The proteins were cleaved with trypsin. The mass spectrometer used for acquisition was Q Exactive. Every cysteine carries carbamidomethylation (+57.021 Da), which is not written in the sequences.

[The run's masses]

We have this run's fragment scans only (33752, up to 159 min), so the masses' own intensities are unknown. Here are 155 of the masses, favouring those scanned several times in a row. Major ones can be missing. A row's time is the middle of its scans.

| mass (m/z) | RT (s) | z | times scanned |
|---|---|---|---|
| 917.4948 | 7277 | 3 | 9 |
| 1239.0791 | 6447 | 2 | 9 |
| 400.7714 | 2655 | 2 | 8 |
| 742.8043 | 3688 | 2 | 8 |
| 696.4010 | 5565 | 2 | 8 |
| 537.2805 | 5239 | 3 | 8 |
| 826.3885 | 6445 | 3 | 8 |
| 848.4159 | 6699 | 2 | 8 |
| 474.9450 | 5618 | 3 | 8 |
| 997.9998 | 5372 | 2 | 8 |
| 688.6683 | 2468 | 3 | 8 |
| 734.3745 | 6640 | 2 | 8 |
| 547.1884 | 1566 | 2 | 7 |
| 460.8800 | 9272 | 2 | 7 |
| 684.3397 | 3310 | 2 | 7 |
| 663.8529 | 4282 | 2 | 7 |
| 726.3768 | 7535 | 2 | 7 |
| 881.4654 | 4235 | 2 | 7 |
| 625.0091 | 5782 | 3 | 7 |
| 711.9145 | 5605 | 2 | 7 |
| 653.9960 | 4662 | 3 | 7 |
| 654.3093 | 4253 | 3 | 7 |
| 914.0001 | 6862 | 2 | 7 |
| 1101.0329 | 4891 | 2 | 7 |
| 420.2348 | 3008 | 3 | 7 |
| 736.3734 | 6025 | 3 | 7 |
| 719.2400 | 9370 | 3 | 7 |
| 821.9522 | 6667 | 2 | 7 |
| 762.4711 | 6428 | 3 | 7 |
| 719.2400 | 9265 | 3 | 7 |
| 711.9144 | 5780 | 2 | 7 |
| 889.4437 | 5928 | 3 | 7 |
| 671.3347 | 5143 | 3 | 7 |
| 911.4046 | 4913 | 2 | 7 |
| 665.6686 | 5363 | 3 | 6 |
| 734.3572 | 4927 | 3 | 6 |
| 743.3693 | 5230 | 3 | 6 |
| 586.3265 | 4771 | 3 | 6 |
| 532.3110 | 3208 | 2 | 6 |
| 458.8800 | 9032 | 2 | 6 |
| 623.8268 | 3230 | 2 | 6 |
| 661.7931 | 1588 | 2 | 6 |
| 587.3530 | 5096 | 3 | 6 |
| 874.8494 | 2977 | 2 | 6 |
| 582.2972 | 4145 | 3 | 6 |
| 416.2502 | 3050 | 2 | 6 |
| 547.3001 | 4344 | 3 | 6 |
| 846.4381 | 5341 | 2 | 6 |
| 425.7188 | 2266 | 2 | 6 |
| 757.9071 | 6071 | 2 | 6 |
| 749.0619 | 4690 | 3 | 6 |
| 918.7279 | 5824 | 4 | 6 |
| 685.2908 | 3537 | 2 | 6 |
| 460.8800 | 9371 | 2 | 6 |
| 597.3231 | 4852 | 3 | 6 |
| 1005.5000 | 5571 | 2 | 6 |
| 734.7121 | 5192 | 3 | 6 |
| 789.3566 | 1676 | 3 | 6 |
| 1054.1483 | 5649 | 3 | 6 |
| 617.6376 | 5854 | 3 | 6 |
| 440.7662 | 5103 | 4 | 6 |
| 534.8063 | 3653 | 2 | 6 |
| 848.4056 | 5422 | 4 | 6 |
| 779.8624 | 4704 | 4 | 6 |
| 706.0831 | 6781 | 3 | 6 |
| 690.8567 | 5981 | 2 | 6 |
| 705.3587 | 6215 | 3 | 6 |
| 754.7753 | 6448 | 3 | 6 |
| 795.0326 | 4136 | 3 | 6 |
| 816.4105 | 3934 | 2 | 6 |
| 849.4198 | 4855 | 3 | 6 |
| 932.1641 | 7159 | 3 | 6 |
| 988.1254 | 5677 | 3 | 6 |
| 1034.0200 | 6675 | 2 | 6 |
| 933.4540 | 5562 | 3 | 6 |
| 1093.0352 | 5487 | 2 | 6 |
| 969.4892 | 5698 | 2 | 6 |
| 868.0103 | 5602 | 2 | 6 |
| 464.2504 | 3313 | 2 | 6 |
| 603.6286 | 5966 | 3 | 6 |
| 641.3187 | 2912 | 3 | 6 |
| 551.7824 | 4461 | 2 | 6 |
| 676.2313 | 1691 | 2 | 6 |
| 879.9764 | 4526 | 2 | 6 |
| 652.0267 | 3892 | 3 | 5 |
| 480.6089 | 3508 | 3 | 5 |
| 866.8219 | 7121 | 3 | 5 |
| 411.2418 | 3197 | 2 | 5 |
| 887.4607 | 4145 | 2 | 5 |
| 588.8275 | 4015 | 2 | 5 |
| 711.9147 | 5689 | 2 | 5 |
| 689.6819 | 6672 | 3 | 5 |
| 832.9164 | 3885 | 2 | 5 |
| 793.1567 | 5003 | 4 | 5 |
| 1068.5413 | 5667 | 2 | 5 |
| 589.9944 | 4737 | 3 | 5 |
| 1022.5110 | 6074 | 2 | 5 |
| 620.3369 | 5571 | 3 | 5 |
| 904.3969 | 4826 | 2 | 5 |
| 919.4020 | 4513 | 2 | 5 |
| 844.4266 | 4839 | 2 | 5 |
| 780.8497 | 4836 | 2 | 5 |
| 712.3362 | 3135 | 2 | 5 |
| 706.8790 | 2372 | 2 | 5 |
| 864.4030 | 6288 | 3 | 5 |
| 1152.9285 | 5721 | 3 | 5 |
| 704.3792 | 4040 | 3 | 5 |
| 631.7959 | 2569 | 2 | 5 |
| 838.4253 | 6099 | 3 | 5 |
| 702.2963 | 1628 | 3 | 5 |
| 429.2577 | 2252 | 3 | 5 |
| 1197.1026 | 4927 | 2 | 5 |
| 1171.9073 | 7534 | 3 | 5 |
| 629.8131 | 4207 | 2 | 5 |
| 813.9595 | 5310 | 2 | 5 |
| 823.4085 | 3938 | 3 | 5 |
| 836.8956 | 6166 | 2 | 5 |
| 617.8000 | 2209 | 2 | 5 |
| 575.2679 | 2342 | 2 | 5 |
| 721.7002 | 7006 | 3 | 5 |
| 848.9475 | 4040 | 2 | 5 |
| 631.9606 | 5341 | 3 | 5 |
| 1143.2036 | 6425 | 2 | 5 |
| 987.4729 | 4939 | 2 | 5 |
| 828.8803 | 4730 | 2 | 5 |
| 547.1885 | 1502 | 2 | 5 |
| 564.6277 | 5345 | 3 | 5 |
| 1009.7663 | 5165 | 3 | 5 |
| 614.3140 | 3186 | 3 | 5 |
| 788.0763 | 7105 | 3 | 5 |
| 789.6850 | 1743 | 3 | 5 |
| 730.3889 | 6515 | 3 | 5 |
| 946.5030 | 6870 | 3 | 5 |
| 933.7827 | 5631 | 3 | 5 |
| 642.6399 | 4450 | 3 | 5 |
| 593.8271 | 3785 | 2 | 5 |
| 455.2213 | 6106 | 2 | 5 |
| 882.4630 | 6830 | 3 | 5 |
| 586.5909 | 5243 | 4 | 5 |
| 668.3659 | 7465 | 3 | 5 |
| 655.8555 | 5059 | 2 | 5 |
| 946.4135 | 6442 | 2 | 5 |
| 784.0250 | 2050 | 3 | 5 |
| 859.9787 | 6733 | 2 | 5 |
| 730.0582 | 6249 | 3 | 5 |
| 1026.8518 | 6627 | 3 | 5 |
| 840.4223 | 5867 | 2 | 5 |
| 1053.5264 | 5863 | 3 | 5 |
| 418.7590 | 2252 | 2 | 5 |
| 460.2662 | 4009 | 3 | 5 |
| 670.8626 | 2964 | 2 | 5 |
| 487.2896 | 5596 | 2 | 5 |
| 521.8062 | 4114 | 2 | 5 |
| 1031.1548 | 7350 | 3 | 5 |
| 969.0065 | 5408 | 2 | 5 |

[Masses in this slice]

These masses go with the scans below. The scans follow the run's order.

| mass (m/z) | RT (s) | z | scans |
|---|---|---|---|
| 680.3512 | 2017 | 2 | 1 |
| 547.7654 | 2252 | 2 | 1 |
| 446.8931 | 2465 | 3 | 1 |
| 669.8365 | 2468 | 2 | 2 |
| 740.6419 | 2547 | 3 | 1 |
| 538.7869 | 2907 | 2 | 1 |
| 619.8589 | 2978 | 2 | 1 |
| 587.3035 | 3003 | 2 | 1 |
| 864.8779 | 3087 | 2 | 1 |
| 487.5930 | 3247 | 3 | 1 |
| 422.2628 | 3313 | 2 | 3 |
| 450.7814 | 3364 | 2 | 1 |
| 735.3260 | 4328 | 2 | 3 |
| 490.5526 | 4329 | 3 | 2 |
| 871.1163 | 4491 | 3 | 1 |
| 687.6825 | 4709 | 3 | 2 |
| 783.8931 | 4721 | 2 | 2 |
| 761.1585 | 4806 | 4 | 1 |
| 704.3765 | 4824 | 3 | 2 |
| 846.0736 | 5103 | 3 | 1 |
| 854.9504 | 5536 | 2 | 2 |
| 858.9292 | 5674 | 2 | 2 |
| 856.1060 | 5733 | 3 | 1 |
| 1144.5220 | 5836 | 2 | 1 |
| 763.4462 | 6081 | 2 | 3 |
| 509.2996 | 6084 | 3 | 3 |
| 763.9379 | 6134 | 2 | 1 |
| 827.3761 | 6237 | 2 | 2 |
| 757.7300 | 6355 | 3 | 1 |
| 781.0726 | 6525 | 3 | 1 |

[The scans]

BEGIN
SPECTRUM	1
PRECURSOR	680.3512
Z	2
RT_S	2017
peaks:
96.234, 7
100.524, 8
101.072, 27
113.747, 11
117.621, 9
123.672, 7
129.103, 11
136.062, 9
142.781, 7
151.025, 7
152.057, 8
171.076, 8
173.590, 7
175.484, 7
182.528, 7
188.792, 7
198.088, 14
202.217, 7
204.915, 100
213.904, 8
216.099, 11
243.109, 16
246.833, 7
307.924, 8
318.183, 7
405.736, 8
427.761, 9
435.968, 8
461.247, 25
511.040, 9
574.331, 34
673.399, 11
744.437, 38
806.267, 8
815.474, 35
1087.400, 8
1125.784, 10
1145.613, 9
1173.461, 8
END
Best match: QSSQNAAVIANTR, probability 99%
Explained peaks: {"101.07": "a1", "198.09": "b2-H2O", "216.10": "b2", "461.25": "y4", "574.33": "y5", "673.40": "y6", "744.44": "y7", "815.47": "y8"}

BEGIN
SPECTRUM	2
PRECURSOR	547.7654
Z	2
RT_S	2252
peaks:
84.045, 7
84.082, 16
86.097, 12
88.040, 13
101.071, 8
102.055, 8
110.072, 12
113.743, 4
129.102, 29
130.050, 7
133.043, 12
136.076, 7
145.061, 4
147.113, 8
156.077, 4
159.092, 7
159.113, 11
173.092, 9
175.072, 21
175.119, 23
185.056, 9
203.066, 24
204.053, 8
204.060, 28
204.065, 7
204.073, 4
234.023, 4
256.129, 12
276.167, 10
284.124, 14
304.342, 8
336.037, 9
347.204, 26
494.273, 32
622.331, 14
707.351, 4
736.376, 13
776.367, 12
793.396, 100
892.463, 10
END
Best match: DSVGNQFATR, probability 99%
Explained peaks: {"84.05": "imm(Q-NH3)", "88.04": "a1", "101.07": "imm(Q)", "173.09": "int(AT)", "175.07": "a2", "175.12": "y1", "185.06": "b2-H2O", "203.07": "b2", "276.17": "y2", "284.12": "b3-H2O", "347.20": "y3", "494.27": "y4", "622.33": "y5", "736.38": "y6", "776.37": "y7-NH3", "793.40": "y7", "892.46": "y8"}

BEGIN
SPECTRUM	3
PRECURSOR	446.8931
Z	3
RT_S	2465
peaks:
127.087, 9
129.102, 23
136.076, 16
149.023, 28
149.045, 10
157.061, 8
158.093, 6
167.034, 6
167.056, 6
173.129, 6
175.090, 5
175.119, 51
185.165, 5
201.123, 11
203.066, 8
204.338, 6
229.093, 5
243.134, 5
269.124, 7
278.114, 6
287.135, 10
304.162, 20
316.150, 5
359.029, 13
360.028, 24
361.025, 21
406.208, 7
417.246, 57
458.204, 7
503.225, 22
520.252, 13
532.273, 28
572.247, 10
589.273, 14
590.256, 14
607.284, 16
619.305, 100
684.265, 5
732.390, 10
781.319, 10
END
Best match: KYNNSLSDIER, probability 99%
Explained peaks: {"136.08": "imm(Y)", "158.09": "y1-NH3", "173.13": "int(SL-CO)", "175.12": "y1", "201.12": "int(SL)", "203.07": "int(SD)", "229.09": "int(NN)", "243.13": "int(IE)", "278.11": "int(YN)", "287.14": "y2-NH3", "304.16": "y2", "316.15": "int(LSD)", "406.21": "b3", "417.25": "y3", "503.23": "b4-NH3", "520.25": "b4", "532.27": "y4", "589.27": "b5-H2O", "590.26": "b5-NH3", "607.28": "b5", "619.31": "y5", "732.39": "y6"}

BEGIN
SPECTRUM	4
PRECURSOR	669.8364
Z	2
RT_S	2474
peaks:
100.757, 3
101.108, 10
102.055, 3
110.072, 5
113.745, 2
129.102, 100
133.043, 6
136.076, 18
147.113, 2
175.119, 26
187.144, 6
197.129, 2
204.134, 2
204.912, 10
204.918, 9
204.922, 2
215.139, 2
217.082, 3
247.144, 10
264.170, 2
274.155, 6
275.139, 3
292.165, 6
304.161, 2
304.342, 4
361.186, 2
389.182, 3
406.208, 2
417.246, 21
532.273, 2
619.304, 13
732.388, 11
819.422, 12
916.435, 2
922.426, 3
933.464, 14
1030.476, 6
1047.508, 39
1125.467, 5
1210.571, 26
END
Same neutral mass as scan 3, at another charge and at about the same time. The peaks in common include that scan's b3, y1, y2, y3, y4, y5 and y6.
Best match: KYNNSLSDIER, probability 99%
Explained peaks: {"101.11": "a1", "102.06": "imm(E)", "136.08": "imm(Y)", "175.12": "y1", "264.17": "a2", "274.16": "b2-H2O", "275.14": "b2-NH3", "292.17": "b2", "304.16": "y2", "389.18": "b3-NH3", "406.21": "b3", "417.25": "y3", "532.27": "y4", "619.30": "y5", "732.39": "y6", "819.42": "y7", "916.44": "y8-NH3", "922.43": "b8", "933.46": "y8", "1030.48": "y9-NH3", "1047.51": "y9", "1210.57": "y10"}

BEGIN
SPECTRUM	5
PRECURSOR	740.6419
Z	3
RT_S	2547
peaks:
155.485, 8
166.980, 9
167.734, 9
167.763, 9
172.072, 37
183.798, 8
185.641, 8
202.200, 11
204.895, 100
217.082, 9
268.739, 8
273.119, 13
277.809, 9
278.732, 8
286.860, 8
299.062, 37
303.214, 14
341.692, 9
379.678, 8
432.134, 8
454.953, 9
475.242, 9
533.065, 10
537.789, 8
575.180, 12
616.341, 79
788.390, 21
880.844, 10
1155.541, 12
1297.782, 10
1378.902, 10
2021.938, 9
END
Best match: GNTCTANCGEGFYGDPTDRK, probability 90%
Explained peaks: {"172.07": "b2", "273.12": "b3", "303.21": "y2", "616.34": "y5", "788.39": "y7", "1155.54": "y10"}

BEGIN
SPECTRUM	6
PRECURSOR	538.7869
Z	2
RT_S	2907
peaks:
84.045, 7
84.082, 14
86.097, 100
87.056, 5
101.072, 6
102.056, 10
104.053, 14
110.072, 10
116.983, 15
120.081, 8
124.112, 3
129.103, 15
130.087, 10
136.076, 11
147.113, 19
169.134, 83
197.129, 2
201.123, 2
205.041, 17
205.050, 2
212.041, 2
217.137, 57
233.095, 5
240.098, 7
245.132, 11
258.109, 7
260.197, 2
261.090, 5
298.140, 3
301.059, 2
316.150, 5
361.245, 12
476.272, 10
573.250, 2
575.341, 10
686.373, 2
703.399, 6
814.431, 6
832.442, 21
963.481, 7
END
Best match: LMEQVDTIK, probability 99%
Explained peaks: {"84.05": "imm(E-H2O)", "84.08": "imm(K-NH3)", "86.10": "imm(L/I)", "101.07": "imm(Q)", "102.06": "imm(E)", "104.05": "imm(M)", "129.10": "y1-H2O", "130.09": "y1-NH3", "147.11": "y1", "217.14": "a2", "233.10": "int(ME-CO)", "240.10": "int(EQ-H2O)", "245.13": "b2", "258.11": "int(EQ)", "260.20": "y2", "261.09": "int(ME)", "298.14": "int(VDT-H2O)", "316.15": "int(VDT)", "361.25": "y3", "476.27": "y4", "575.34": "y5", "686.37": "y6-NH3", "703.40": "y6", "814.43": "y7-H2O", "832.44": "y7", "963.48": "y8"}

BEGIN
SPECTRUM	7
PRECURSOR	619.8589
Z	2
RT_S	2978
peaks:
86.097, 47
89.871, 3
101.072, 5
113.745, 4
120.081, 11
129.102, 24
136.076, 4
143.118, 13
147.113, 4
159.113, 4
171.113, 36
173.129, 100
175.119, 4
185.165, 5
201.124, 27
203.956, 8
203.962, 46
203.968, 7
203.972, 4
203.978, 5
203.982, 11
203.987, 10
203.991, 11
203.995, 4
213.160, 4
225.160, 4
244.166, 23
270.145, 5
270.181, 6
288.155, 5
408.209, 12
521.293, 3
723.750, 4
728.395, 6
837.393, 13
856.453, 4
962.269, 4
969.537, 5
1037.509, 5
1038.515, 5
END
Best match: VAVIQDQQIPK, probability 99%
Explained peaks: {"86.10": "imm(L/I)", "101.07": "imm(Q)", "129.10": "y1-H2O", "143.12": "a2", "147.11": "y1", "171.11": "b2", "244.17": "y2", "270.18": "b3", "728.40": "y6", "856.45": "y7", "969.54": "y8"}
Likely also present: SLSLSNDISSSK, 2+, precursor 619.32. Ions: b2 201.12, b3 288.16, y4 408.21, y5 521.29, y8 837.39, y10 1037.51

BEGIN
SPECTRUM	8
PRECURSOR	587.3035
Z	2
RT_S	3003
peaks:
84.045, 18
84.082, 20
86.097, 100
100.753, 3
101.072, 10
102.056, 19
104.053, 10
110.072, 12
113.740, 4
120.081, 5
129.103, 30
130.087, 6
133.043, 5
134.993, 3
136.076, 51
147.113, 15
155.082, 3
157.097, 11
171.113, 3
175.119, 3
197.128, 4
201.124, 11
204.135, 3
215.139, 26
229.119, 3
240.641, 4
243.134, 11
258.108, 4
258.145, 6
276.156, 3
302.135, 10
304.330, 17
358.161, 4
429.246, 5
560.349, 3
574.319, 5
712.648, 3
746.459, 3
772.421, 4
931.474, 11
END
Best match: LEDLEGIQEK, probability 99%
Explained peaks: {"84.05": "imm(E-H2O)", "84.08": "imm(K-NH3)", "86.10": "imm(L/I)", "101.07": "imm(Q)", "102.06": "imm(E)", "129.10": "y1-H2O", "130.09": "y1-NH3", "147.11": "y1", "215.14": "a2", "243.13": "b2", "258.15": "y2-H2O", "276.16": "y2", "358.16": "b3", "574.32": "y5", "931.47": "y8"}

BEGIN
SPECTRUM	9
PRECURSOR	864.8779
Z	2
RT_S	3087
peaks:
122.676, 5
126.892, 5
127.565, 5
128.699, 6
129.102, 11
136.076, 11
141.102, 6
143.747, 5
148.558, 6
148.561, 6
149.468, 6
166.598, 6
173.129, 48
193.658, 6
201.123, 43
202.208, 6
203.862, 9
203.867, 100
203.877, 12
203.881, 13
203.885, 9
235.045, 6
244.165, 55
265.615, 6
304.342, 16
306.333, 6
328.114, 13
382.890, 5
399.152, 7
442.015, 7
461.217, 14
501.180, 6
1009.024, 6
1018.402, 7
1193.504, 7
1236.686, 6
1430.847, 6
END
Best match: TVAPDDIYCM[Oxidation]TSDPK, probability 60%; alternatively other, probability 40%
Explained peaks: {"129.10": "y1-H2O", "136.08": "imm(Y)", "173.13": "a2", "201.12": "b2", "244.17": "y2", "328.11": "int(PDD)", "399.15": "int(APDD)"}

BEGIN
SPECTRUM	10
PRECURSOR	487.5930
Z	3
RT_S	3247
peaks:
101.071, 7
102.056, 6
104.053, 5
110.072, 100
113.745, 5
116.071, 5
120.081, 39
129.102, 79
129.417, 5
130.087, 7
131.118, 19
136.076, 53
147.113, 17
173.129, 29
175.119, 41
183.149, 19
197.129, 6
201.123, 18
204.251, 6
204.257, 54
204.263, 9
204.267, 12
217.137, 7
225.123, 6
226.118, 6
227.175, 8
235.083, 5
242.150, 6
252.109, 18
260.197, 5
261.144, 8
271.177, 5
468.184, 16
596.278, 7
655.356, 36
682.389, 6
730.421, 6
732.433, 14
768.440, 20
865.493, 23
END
Best match: HNTDKPLGFYIR, probability 99%
Explained peaks: {"110.07": "imm(H)", "120.08": "imm(F)", "136.08": "imm(Y)", "175.12": "y1", "235.08": "b2-NH3", "252.11": "b2", "271.18": "y2-NH3", "468.18": "b4", "596.28": "b5", "655.36": "y5", "768.44": "y6", "865.49": "y7"}

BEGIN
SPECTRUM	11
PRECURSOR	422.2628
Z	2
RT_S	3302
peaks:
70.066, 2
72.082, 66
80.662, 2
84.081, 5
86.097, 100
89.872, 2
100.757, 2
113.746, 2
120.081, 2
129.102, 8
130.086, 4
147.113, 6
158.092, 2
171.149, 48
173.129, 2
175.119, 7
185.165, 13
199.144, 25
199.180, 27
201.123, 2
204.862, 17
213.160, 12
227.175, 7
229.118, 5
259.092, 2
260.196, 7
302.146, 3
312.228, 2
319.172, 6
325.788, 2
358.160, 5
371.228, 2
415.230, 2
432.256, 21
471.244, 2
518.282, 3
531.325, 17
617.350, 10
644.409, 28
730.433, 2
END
Best match: LLVEEIK, probability 90%
Explained peaks: {"72.08": "imm(V)", "84.08": "imm(K-NH3)", "86.10": "imm(L/I)", "129.10": "y1-H2O", "130.09": "y1-NH3", "147.11": "y1", "185.17": "int(LV-CO)", "199.18": "a2", "201.12": "int(VE-CO)", "213.16": "int(LV)", "227.18": "b2", "229.12": "int(VE)", "259.09": "int(EE)", "260.20": "y2", "358.16": "int(VEE)", "371.23": "y3-H2O", "471.24": "int(LVEE)", "518.28": "y4", "617.35": "y5", "730.43": "y6"}

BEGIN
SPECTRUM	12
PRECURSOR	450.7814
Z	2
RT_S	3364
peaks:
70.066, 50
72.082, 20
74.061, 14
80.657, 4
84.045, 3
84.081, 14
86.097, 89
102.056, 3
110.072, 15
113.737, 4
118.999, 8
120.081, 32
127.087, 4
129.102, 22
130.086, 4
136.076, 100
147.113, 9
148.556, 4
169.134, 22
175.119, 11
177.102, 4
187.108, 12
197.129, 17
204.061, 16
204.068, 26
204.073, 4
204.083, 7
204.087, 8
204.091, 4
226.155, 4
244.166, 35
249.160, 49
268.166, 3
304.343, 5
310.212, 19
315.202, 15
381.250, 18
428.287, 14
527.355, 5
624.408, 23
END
Best match: LYPVLAPK, probability 99%
Explained peaks: {"70.07": "imm(P)", "72.08": "imm(V)", "84.08": "imm(K-NH3)", "86.10": "imm(L/I)", "129.10": "y1-H2O", "130.09": "y1-NH3", "136.08": "imm(Y)", "147.11": "y1", "169.13": "int(PV-CO)", "197.13": "int(PV)", "226.16": "y2-H2O", "244.17": "y2", "249.16": "a2", "310.21": "int(PVL)", "315.20": "y3", "381.25": "int(PVLA)", "428.29": "y4", "527.36": "y5", "624.41": "y6"}

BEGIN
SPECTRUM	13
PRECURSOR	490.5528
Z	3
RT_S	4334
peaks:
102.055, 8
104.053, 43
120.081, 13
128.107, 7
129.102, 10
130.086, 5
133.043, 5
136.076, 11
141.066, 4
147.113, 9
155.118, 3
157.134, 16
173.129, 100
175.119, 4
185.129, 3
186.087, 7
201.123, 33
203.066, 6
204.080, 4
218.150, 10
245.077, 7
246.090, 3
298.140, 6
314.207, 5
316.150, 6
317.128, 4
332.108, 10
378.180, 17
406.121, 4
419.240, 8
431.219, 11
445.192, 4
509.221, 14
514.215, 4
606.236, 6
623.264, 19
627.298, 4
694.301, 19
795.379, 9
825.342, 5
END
Best match: SILSDEMANMCAK, probability 99%
Explained peaks: {"102.06": "imm(E)", "104.05": "imm(M)", "129.10": "y1-H2O", "130.09": "y1-NH3", "133.04": "imm(C(cam))", "147.11": "y1", "173.13": "a2", "186.09": "int(AN)", "201.12": "b2", "203.07": "int(SD)", "218.15": "y2", "245.08": "int(DE)", "246.09": "int(NM)", "298.14": "int(LSD-H2O)", "314.21": "b3", "316.15": "int(LSD)", "317.13": "int(MAN)", "332.11": "int(SDE)", "378.18": "y3", "406.12": "int(NMC)", "445.19": "int(LSDE)", "509.22": "y4", "606.24": "y5-NH3", "623.26": "y5", "627.30": "b6-H2O", "694.30": "y6", "825.34": "y7"}

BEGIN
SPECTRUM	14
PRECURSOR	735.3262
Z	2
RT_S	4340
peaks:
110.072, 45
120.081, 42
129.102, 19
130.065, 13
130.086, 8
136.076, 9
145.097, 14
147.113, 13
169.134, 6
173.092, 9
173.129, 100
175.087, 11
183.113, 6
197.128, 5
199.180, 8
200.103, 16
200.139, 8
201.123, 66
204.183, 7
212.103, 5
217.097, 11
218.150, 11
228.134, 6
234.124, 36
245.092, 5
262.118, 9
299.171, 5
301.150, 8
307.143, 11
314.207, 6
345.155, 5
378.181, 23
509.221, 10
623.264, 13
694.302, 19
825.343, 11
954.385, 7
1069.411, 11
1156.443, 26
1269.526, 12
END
The same neutral mass as scan 13, in a different charge state and at about the same time. Shared peaks include that scan's b3, y1, y2, y3, y4, y5, y6 and y7.
Best match: SILSDEMANMCAK, probability 99%
Explained peaks: {"129.10": "y1-H2O", "130.09": "y1-NH3", "147.11": "y1", "173.13": "a2", "183.11": "b2-H2O", "200.14": "y2-H2O", "201.12": "b2", "218.15": "y2", "314.21": "b3", "378.18": "y3", "509.22": "y4", "623.26": "y5", "694.30": "y6", "825.34": "y7", "954.39": "y8", "1069.41": "y9", "1156.44": "y10", "1269.53": "y11"}

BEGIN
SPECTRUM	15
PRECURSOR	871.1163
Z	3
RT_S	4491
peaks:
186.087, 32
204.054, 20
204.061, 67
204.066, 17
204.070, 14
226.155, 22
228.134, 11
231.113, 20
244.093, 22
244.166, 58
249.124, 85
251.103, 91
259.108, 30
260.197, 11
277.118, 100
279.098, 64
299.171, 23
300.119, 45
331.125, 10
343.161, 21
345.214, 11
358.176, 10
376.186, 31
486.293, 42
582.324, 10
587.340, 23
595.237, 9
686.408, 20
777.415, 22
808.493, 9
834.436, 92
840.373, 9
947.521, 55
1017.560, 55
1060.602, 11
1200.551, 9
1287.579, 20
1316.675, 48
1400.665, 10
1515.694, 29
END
Best match: EFVYTSQDPKDQLLLGPTYATPK, probability 90%
Explained peaks: {"226.16": "y2-H2O", "244.09": "int(QD)", "244.17": "y2", "249.12": "a2", "259.11": "b2-H2O", "277.12": "b2", "331.13": "int(SQD)", "345.21": "y3", "358.18": "b3-H2O", "376.19": "b3", "582.32": "int(PKDQL)", "777.42": "y7", "834.44": "y8", "947.52": "y9", "1060.60": "y10"}

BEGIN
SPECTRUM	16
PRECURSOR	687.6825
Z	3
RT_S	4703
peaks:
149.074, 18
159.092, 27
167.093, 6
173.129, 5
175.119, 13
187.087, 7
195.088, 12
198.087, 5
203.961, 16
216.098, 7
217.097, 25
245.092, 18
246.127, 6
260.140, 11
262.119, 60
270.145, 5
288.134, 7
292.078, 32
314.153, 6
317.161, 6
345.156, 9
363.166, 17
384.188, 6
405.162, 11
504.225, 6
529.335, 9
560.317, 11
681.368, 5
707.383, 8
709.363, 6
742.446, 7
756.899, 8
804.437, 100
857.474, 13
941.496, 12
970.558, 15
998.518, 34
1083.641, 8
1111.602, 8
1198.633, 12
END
Best match: FNTWGGSLSIGHPFGATGVR, probability 99%
Explained peaks: {"159.09": "imm(W)", "167.09": "int(GH-CO)", "175.12": "y1", "195.09": "int(GH)", "198.09": "int(NT-H2O)", "216.10": "int(NT)", "245.09": "b2-NH3", "260.14": "int(TW-CO)", "262.12": "b2", "288.13": "int(TW)", "345.16": "b3-H2O", "363.17": "b3", "560.32": "y6", "707.38": "y7", "756.90": "y16^2+", "804.44": "y8", "941.50": "y9", "998.52": "y10", "1111.60": "y11", "1198.63": "y12"}

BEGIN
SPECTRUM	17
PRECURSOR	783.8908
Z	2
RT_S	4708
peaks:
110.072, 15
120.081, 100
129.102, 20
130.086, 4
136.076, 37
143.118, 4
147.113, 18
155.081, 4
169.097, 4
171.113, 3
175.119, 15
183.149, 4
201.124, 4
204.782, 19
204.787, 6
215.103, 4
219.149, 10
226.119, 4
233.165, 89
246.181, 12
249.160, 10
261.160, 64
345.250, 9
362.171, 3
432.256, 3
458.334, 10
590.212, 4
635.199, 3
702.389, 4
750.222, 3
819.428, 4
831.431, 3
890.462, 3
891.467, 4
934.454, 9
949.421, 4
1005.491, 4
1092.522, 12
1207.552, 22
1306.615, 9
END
Best match: LFVDSADDMDIVVK, probability 99%
Explained peaks: {"120.08": "imm(F)", "129.10": "y1-H2O", "130.09": "y1-NH3", "147.11": "y1", "215.10": "int(VD)", "233.17": "a2", "246.18": "y2", "261.16": "b2", "345.25": "y3", "362.17": "int(FVD)", "458.33": "y4", "819.43": "y7", "934.45": "y8", "1005.49": "y9", "1092.52": "y10", "1207.55": "y11", "1306.62": "y12"}

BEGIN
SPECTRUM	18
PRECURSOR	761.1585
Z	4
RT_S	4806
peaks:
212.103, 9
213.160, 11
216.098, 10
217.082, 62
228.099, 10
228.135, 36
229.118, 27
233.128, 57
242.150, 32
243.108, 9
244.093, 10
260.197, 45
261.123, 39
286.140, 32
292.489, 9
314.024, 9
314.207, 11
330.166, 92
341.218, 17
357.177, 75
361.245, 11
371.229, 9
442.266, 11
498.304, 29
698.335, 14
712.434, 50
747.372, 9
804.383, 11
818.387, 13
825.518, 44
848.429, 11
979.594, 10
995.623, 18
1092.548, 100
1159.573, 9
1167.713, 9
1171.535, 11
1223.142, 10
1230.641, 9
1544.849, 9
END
Best match: AGIDLQTGTSTQEITKDDATGLLTLHTLK, probability 90%
Explained peaks: {"242.15": "b3", "260.20": "y2", "286.14": "int(GID)", "357.18": "b4", "361.25": "y3", "498.30": "y4", "712.43": "y6", "825.52": "y7", "995.62": "y9", "1167.71": "y11"}

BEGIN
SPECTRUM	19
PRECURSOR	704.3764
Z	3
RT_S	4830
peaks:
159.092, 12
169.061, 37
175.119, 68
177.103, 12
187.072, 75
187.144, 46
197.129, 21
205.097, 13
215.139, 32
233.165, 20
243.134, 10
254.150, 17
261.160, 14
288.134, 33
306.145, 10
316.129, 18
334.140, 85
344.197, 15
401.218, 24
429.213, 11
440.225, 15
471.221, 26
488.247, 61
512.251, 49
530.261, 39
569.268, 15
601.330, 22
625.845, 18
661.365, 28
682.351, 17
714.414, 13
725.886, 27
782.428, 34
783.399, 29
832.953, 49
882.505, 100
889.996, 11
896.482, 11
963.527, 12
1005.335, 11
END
Best match: EGFLTIEAPRDPALLPSQ[Deamidated]R, probability 95%
Explained peaks: {"169.06": "b2-H2O", "175.12": "y1", "177.10": "int(GF-CO)", "187.07": "b2", "187.14": "int(LT-CO)", "197.13": "int(LT-H2O)", "205.10": "int(GF)", "215.14": "int(LT)", "233.17": "int(FL-CO)", "243.13": "int(IE)", "261.16": "int(FL)", "306.15": "a3", "316.13": "b3-H2O", "334.14": "b3", "429.21": "b4-H2O", "440.23": "int(APRD)", "471.22": "y4-NH3", "488.25": "y4", "530.26": "b5-H2O", "601.33": "y5", "625.85": "y11^2+", "661.37": "y18^3+", "714.41": "y6", "725.89": "y13^2+", "782.43": "y14^2+", "832.95": "y15^2+", "882.51": "y8"}

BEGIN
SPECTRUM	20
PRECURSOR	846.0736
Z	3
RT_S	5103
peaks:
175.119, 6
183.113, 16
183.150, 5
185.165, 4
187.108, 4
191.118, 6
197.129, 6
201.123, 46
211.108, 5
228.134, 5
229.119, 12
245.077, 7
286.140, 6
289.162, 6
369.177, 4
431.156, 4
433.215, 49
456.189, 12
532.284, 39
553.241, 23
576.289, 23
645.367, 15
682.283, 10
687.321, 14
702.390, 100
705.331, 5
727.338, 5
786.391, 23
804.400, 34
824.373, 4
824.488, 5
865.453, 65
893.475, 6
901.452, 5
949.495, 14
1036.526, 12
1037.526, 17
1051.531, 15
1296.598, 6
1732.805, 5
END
Best match: EVGGPQHVPPGWDEWYGLVGNSR, probability 99%
Explained peaks: {"175.12": "y1", "197.13": "int(VP)", "201.12": "a2", "211.11": "b2-H2O", "229.12": "b2", "245.08": "int(DE)", "286.14": "b3", "431.16": "int(WDE)", "433.22": "y4", "456.19": "int(PGWD)", "532.28": "y5", "553.24": "int(PPGWD)", "645.37": "y6", "682.28": "int(PPGWDE)", "687.32": "b7-H2O", "702.39": "y7", "705.33": "b7", "786.39": "b8-H2O", "804.40": "b8", "865.45": "y8", "901.45": "b9", "1037.53": "b11-H2O", "1051.53": "y9", "1732.81": "y15"}

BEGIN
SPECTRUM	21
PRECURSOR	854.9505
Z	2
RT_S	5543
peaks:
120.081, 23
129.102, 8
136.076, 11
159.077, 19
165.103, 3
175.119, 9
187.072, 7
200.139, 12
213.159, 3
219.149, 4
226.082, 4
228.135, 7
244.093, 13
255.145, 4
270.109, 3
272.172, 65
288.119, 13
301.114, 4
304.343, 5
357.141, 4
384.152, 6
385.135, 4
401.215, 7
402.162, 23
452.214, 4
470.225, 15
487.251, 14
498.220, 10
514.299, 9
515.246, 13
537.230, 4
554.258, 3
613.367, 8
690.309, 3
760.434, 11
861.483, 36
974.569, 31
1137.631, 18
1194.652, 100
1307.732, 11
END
Best match: AISDLAYQSFVLEPR, probability 85%; alternatively other, probability 15%
Explained peaks: {"120.08": "imm(F)", "136.08": "imm(Y)", "175.12": "y1", "255.15": "y2-NH3", "272.17": "y2", "401.22": "y3", "514.30": "y4", "613.37": "y5", "760.43": "y6"}

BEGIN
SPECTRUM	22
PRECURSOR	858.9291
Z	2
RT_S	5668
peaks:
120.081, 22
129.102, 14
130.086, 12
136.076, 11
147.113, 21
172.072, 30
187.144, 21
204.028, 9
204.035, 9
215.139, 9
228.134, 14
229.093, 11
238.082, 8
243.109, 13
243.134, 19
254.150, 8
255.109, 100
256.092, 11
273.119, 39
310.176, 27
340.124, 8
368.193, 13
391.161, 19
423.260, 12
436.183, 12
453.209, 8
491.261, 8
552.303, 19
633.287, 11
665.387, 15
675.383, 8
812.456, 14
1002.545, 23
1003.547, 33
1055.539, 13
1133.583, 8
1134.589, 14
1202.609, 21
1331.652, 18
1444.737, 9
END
Best match: NGTIEFNEFLEIYK, probability 99%
Explained peaks: {"120.08": "imm(F)", "129.10": "y1-H2O", "130.09": "y1-NH3", "136.08": "imm(Y)", "147.11": "y1", "172.07": "b2", "187.14": "int(TI-CO)", "215.14": "int(TI)", "243.13": "int(IE)", "255.11": "b3-H2O", "256.09": "b3-NH3", "273.12": "b3", "310.18": "y2", "368.19": "b4-H2O", "391.16": "int(EFN)", "423.26": "y3", "552.30": "y4", "665.39": "y5", "812.46": "y6", "1055.54": "y8", "1202.61": "y9", "1331.65": "y10", "1444.74": "y11"}
Likely also present: LNNGALMPMVALGTWK, 2+, precursor 858.45. Ions: b2 228.13, y4 491.26, y6 675.38, y9 1002.55, y10 1133.58

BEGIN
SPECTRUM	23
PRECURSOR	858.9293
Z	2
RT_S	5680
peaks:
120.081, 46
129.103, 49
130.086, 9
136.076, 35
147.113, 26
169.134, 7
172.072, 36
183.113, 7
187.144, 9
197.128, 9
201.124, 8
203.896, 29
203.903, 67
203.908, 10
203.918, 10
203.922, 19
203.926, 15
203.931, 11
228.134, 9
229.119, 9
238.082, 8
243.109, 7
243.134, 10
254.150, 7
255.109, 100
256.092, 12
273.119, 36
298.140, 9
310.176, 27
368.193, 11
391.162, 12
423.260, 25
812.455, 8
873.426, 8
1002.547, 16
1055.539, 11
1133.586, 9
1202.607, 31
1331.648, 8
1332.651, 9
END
The same precursor as scan 22 and at about the same time. Recurring here: that scan's b3, y1, y2, y3, y6, y8, y9 and y10.
Best match: NGTIEFNEFLEIYK, probability 99%
Explained peaks: {"120.08": "imm(F)", "129.10": "y1-H2O", "130.09": "y1-NH3", "136.08": "imm(Y)", "147.11": "y1", "172.07": "b2", "243.13": "int(IE)", "255.11": "b3-H2O", "256.09": "b3-NH3", "273.12": "b3", "310.18": "y2", "368.19": "b4-H2O", "391.16": "int(EFN)", "423.26": "y3", "812.46": "y6", "1055.54": "y8", "1202.61": "y9", "1331.65": "y10", "1332.65": "y10 isotope"}

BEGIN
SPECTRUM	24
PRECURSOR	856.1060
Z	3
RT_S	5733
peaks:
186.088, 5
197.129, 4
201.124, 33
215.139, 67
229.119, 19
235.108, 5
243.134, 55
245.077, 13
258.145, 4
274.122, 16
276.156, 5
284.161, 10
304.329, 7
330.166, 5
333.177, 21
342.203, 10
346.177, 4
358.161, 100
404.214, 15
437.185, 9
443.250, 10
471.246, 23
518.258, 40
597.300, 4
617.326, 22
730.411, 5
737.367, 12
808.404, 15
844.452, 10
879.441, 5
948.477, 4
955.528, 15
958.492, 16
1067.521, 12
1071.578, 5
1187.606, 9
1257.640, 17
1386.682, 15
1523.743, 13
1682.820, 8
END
Best match: IEDLLSTLSAHEADLNNLVNAGEK, probability 99%
Explained peaks: {"186.09": "int(NA)", "201.12": "int(LS)", "215.14": "a2", "229.12": "int(DL)", "243.13": "b2", "245.08": "int(ED)", "258.15": "y2-H2O", "276.16": "y2", "330.17": "a3", "333.18": "y3", "342.20": "int(DLL)", "358.16": "b3", "404.21": "y4", "443.25": "a4", "471.25": "b4", "518.26": "y5", "617.33": "y6", "730.41": "y7", "844.45": "y8", "948.48": "y18^2+", "958.49": "y9", "1071.58": "y10", "1257.64": "y12", "1386.68": "y13", "1523.74": "y14"}

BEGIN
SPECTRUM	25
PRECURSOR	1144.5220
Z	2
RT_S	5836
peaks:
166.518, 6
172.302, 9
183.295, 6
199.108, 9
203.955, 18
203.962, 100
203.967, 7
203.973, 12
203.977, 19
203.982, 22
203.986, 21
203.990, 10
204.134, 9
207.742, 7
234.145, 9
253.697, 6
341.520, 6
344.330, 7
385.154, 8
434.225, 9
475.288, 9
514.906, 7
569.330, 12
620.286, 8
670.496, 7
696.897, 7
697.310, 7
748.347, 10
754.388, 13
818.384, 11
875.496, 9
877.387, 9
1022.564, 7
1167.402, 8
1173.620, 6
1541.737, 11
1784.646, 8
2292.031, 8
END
Best match: TPFCDACGEEVFGPFVSAIGK, probability 90%
Explained peaks: {"199.11": "b2", "204.13": "y2", "475.29": "y5", "875.50": "y9", "1022.56": "y10", "1167.40": "b10"}

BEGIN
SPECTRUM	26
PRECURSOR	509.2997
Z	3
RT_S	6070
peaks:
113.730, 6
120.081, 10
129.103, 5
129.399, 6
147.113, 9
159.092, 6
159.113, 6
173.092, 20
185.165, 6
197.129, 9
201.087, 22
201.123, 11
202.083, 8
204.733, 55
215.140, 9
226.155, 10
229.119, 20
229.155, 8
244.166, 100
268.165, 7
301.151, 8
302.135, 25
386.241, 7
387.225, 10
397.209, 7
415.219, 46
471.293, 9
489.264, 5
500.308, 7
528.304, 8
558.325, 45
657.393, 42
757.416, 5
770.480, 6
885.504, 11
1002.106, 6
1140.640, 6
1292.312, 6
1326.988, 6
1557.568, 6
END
Best match: ITAEILDIVSNLPK, probability 99%
Explained peaks: {"129.10": "y1-H2O", "147.11": "y1", "173.09": "int(TA)", "197.13": "b2-H2O", "201.09": "int(AE)", "201.12": "int(LD-CO)", "202.08": "int(SN)", "215.14": "b2", "226.16": "y2-H2O", "229.12": "int(LD)", "244.17": "y2", "268.17": "b3-H2O", "301.15": "int(VSN)", "302.14": "int(TAE)", "387.23": "a4", "397.21": "b4-H2O", "415.22": "b4", "471.29": "y4", "500.31": "a5", "528.30": "b5", "558.33": "y5", "657.39": "y6", "770.48": "y7", "885.50": "y8"}

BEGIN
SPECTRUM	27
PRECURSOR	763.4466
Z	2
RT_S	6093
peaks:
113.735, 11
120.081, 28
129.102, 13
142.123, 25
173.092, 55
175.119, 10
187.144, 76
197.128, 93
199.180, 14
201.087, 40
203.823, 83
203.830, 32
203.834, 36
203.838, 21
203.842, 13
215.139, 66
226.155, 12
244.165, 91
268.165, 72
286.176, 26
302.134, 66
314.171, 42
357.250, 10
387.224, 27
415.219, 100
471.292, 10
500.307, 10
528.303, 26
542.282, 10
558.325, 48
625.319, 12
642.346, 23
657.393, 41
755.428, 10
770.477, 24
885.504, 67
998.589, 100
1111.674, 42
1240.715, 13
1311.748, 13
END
Same neutral mass as scan 26, in a different charge state and at about the same time. Shared peaks include scan 26's b4, b5, y2, y4, y5, y6, y7 and y8.
Best match: ITAEILDIVSNLPK, probability 99%
Explained peaks: {"129.10": "y1-H2O", "173.09": "int(TA)", "187.14": "a2", "197.13": "b2-H2O", "201.09": "int(AE)", "215.14": "b2", "226.16": "y2-H2O", "244.17": "y2", "268.17": "b3-H2O", "286.18": "b3", "302.13": "int(TAE)", "314.17": "int(AEI)", "357.25": "y3", "387.22": "a4", "415.22": "b4", "471.29": "y4", "500.31": "a5", "528.30": "b5", "558.33": "y5", "657.39": "y6", "770.48": "y7", "885.50": "y8", "998.59": "y9", "1111.67": "y10", "1240.72": "y11", "1311.75": "y12"}

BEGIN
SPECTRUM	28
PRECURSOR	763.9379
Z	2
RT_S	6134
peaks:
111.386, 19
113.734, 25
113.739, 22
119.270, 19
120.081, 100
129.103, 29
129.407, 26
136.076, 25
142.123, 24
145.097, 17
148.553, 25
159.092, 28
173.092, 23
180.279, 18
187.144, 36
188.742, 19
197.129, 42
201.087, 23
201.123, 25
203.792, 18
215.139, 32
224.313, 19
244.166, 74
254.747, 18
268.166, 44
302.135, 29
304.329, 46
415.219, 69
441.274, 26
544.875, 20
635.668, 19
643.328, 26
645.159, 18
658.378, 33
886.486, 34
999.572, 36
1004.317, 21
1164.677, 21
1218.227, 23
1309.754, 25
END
Relative to scan 27, the neutral mass is about 0.98 Da heavier. Recurring here: scan 27's b2, b4 and y2. Moved by the same mass: scan 27's y6 to 658.38, y8 to 886.49, y9 to 999.57.
Best match: ITAEILDIVSN[Deamidated]LPK, probability 80%; alternatively other, probability 20%
Explained peaks: {"129.10": "y1-H2O", "187.14": "a2", "197.13": "b2-H2O", "215.14": "b2", "244.17": "y2", "268.17": "b3-H2O", "302.14": "int(TAE)", "415.22": "b4", "441.27": "int(LDIV)", "658.38": "y6", "886.49": "y8", "999.57": "y9"}

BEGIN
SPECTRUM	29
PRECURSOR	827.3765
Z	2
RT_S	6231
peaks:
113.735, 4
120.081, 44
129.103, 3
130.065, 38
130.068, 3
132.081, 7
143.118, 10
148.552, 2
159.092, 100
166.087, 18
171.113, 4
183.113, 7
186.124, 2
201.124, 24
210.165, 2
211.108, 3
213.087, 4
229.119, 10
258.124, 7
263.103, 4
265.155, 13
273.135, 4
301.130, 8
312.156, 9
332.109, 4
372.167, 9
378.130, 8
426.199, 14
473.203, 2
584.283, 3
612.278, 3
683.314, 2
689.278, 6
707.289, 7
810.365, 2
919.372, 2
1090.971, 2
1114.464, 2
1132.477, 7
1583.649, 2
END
Best match: EVFDDTPDVNWAVF, probability 90%
Explained peaks: {"120.08": "imm(F)", "143.12": "int(AV-CO)", "159.09": "imm(W)", "166.09": "y1", "171.11": "int(AV)", "201.12": "a2", "211.11": "b2-H2O", "213.09": "int(PD)", "229.12": "b2", "258.12": "int(WA)", "263.10": "int(FD)", "265.16": "y2", "273.14": "int(NW-CO)", "301.13": "int(NW)", "312.16": "int(PDV)", "332.11": "int(DDT)", "372.17": "int(NWA)", "378.13": "int(FDD)", "426.20": "int(PDVN)", "473.20": "b4-H2O", "612.28": "int(PDVNW)", "683.31": "int(PDVNWA)", "689.28": "b6-H2O", "707.29": "b6", "919.37": "b8", "1114.46": "b10-H2O", "1132.48": "b10"}

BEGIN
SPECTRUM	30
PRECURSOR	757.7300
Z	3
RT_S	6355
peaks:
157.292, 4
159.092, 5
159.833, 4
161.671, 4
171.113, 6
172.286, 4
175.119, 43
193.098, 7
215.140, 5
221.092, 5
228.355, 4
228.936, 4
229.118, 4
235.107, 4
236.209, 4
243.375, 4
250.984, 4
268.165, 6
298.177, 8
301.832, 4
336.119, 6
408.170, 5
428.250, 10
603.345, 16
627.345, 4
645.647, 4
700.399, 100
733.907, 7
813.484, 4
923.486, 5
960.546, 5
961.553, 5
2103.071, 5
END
Best match: LTAYQVEGIGYDFIPTVLDR isolated at M+1, probability 90%
Explained peaks: {"171.11": "int(GI)", "175.12": "y1", "193.10": "int(GY-CO)", "215.14": "b2", "221.09": "int(GY)", "229.12": "int(VE)", "235.11": "int(AY)", "268.17": "b3-H2O", "298.18": "int(PTV)", "336.12": "int(GYD)", "603.35": "y5", "700.40": "y6", "813.48": "y7", "960.55": "y8", "961.55": "y8 isotope"}

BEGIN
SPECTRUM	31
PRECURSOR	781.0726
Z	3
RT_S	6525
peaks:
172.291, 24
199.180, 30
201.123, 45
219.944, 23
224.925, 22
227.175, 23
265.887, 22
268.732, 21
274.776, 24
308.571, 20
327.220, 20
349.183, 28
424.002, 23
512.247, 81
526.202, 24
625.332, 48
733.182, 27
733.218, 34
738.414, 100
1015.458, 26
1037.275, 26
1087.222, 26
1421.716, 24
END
Best match: GMPLYSTVNLNNWLLIYSSR, probability 60%; alternatively other, probability 40%
Explained peaks: {"349.18": "y3", "512.25": "y4", "625.33": "y5", "738.41": "y6"}

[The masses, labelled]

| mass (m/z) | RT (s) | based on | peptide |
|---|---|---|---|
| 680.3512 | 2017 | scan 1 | QSSQNAAVIANTR |
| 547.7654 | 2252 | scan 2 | DSVGNQFATR |
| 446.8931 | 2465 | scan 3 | KYNNSLSDIER |
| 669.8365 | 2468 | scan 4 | KYNNSLSDIER |
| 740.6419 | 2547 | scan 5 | GNTCTANCGEGFYGDPTDRK |
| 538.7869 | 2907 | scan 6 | LMEQVDTIK |
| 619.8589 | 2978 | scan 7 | VAVIQDQQIPK |
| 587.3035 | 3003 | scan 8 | LEDLEGIQEK |
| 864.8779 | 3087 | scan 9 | TVAPDDIYCM[Oxidation]TSDPK (uncertain) |
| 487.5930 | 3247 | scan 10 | HNTDKPLGFYIR |
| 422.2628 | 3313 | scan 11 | LLVEEIK |
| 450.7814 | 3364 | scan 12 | LYPVLAPK |
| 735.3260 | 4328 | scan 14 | SILSDEMANMCAK |
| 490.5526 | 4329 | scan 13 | SILSDEMANMCAK |
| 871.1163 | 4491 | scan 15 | EFVYTSQDPKDQLLLGPTYATPK |
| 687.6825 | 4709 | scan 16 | FNTWGGSLSIGHPFGATGVR |
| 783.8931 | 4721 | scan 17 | LFVDSADDMDIVVK |
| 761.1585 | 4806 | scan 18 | AGIDLQTGTSTQEITKDDATGLLTLHTLK |
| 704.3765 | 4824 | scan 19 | EGFLTIEAPRDPALLPSQ[Deamidated]R |
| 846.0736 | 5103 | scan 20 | EVGGPQHVPPGWDEWYGLVGNSR |
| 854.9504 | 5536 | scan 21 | AISDLAYQSFVLEPR |
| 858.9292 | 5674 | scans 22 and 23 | NGTIEFNEFLEIYK |
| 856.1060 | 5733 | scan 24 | IEDLLSTLSAHEADLNNLVNAGEK |
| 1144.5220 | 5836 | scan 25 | TPFCDACGEEVFGPFVSAIGK |
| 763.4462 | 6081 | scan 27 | ITAEILDIVSNLPK |
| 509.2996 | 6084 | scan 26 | ITAEILDIVSNLPK |
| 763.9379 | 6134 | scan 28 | ITAEILDIVSN[Deamidated]LPK (uncertain) |
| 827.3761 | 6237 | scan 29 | EVFDDTPDVNWAVF |
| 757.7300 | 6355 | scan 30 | LTAYQVEGIGYDFIPTVLDR isolated at M+1 |
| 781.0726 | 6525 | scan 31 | GMPLYSTVNLNNWLLIYSSR (uncertain) |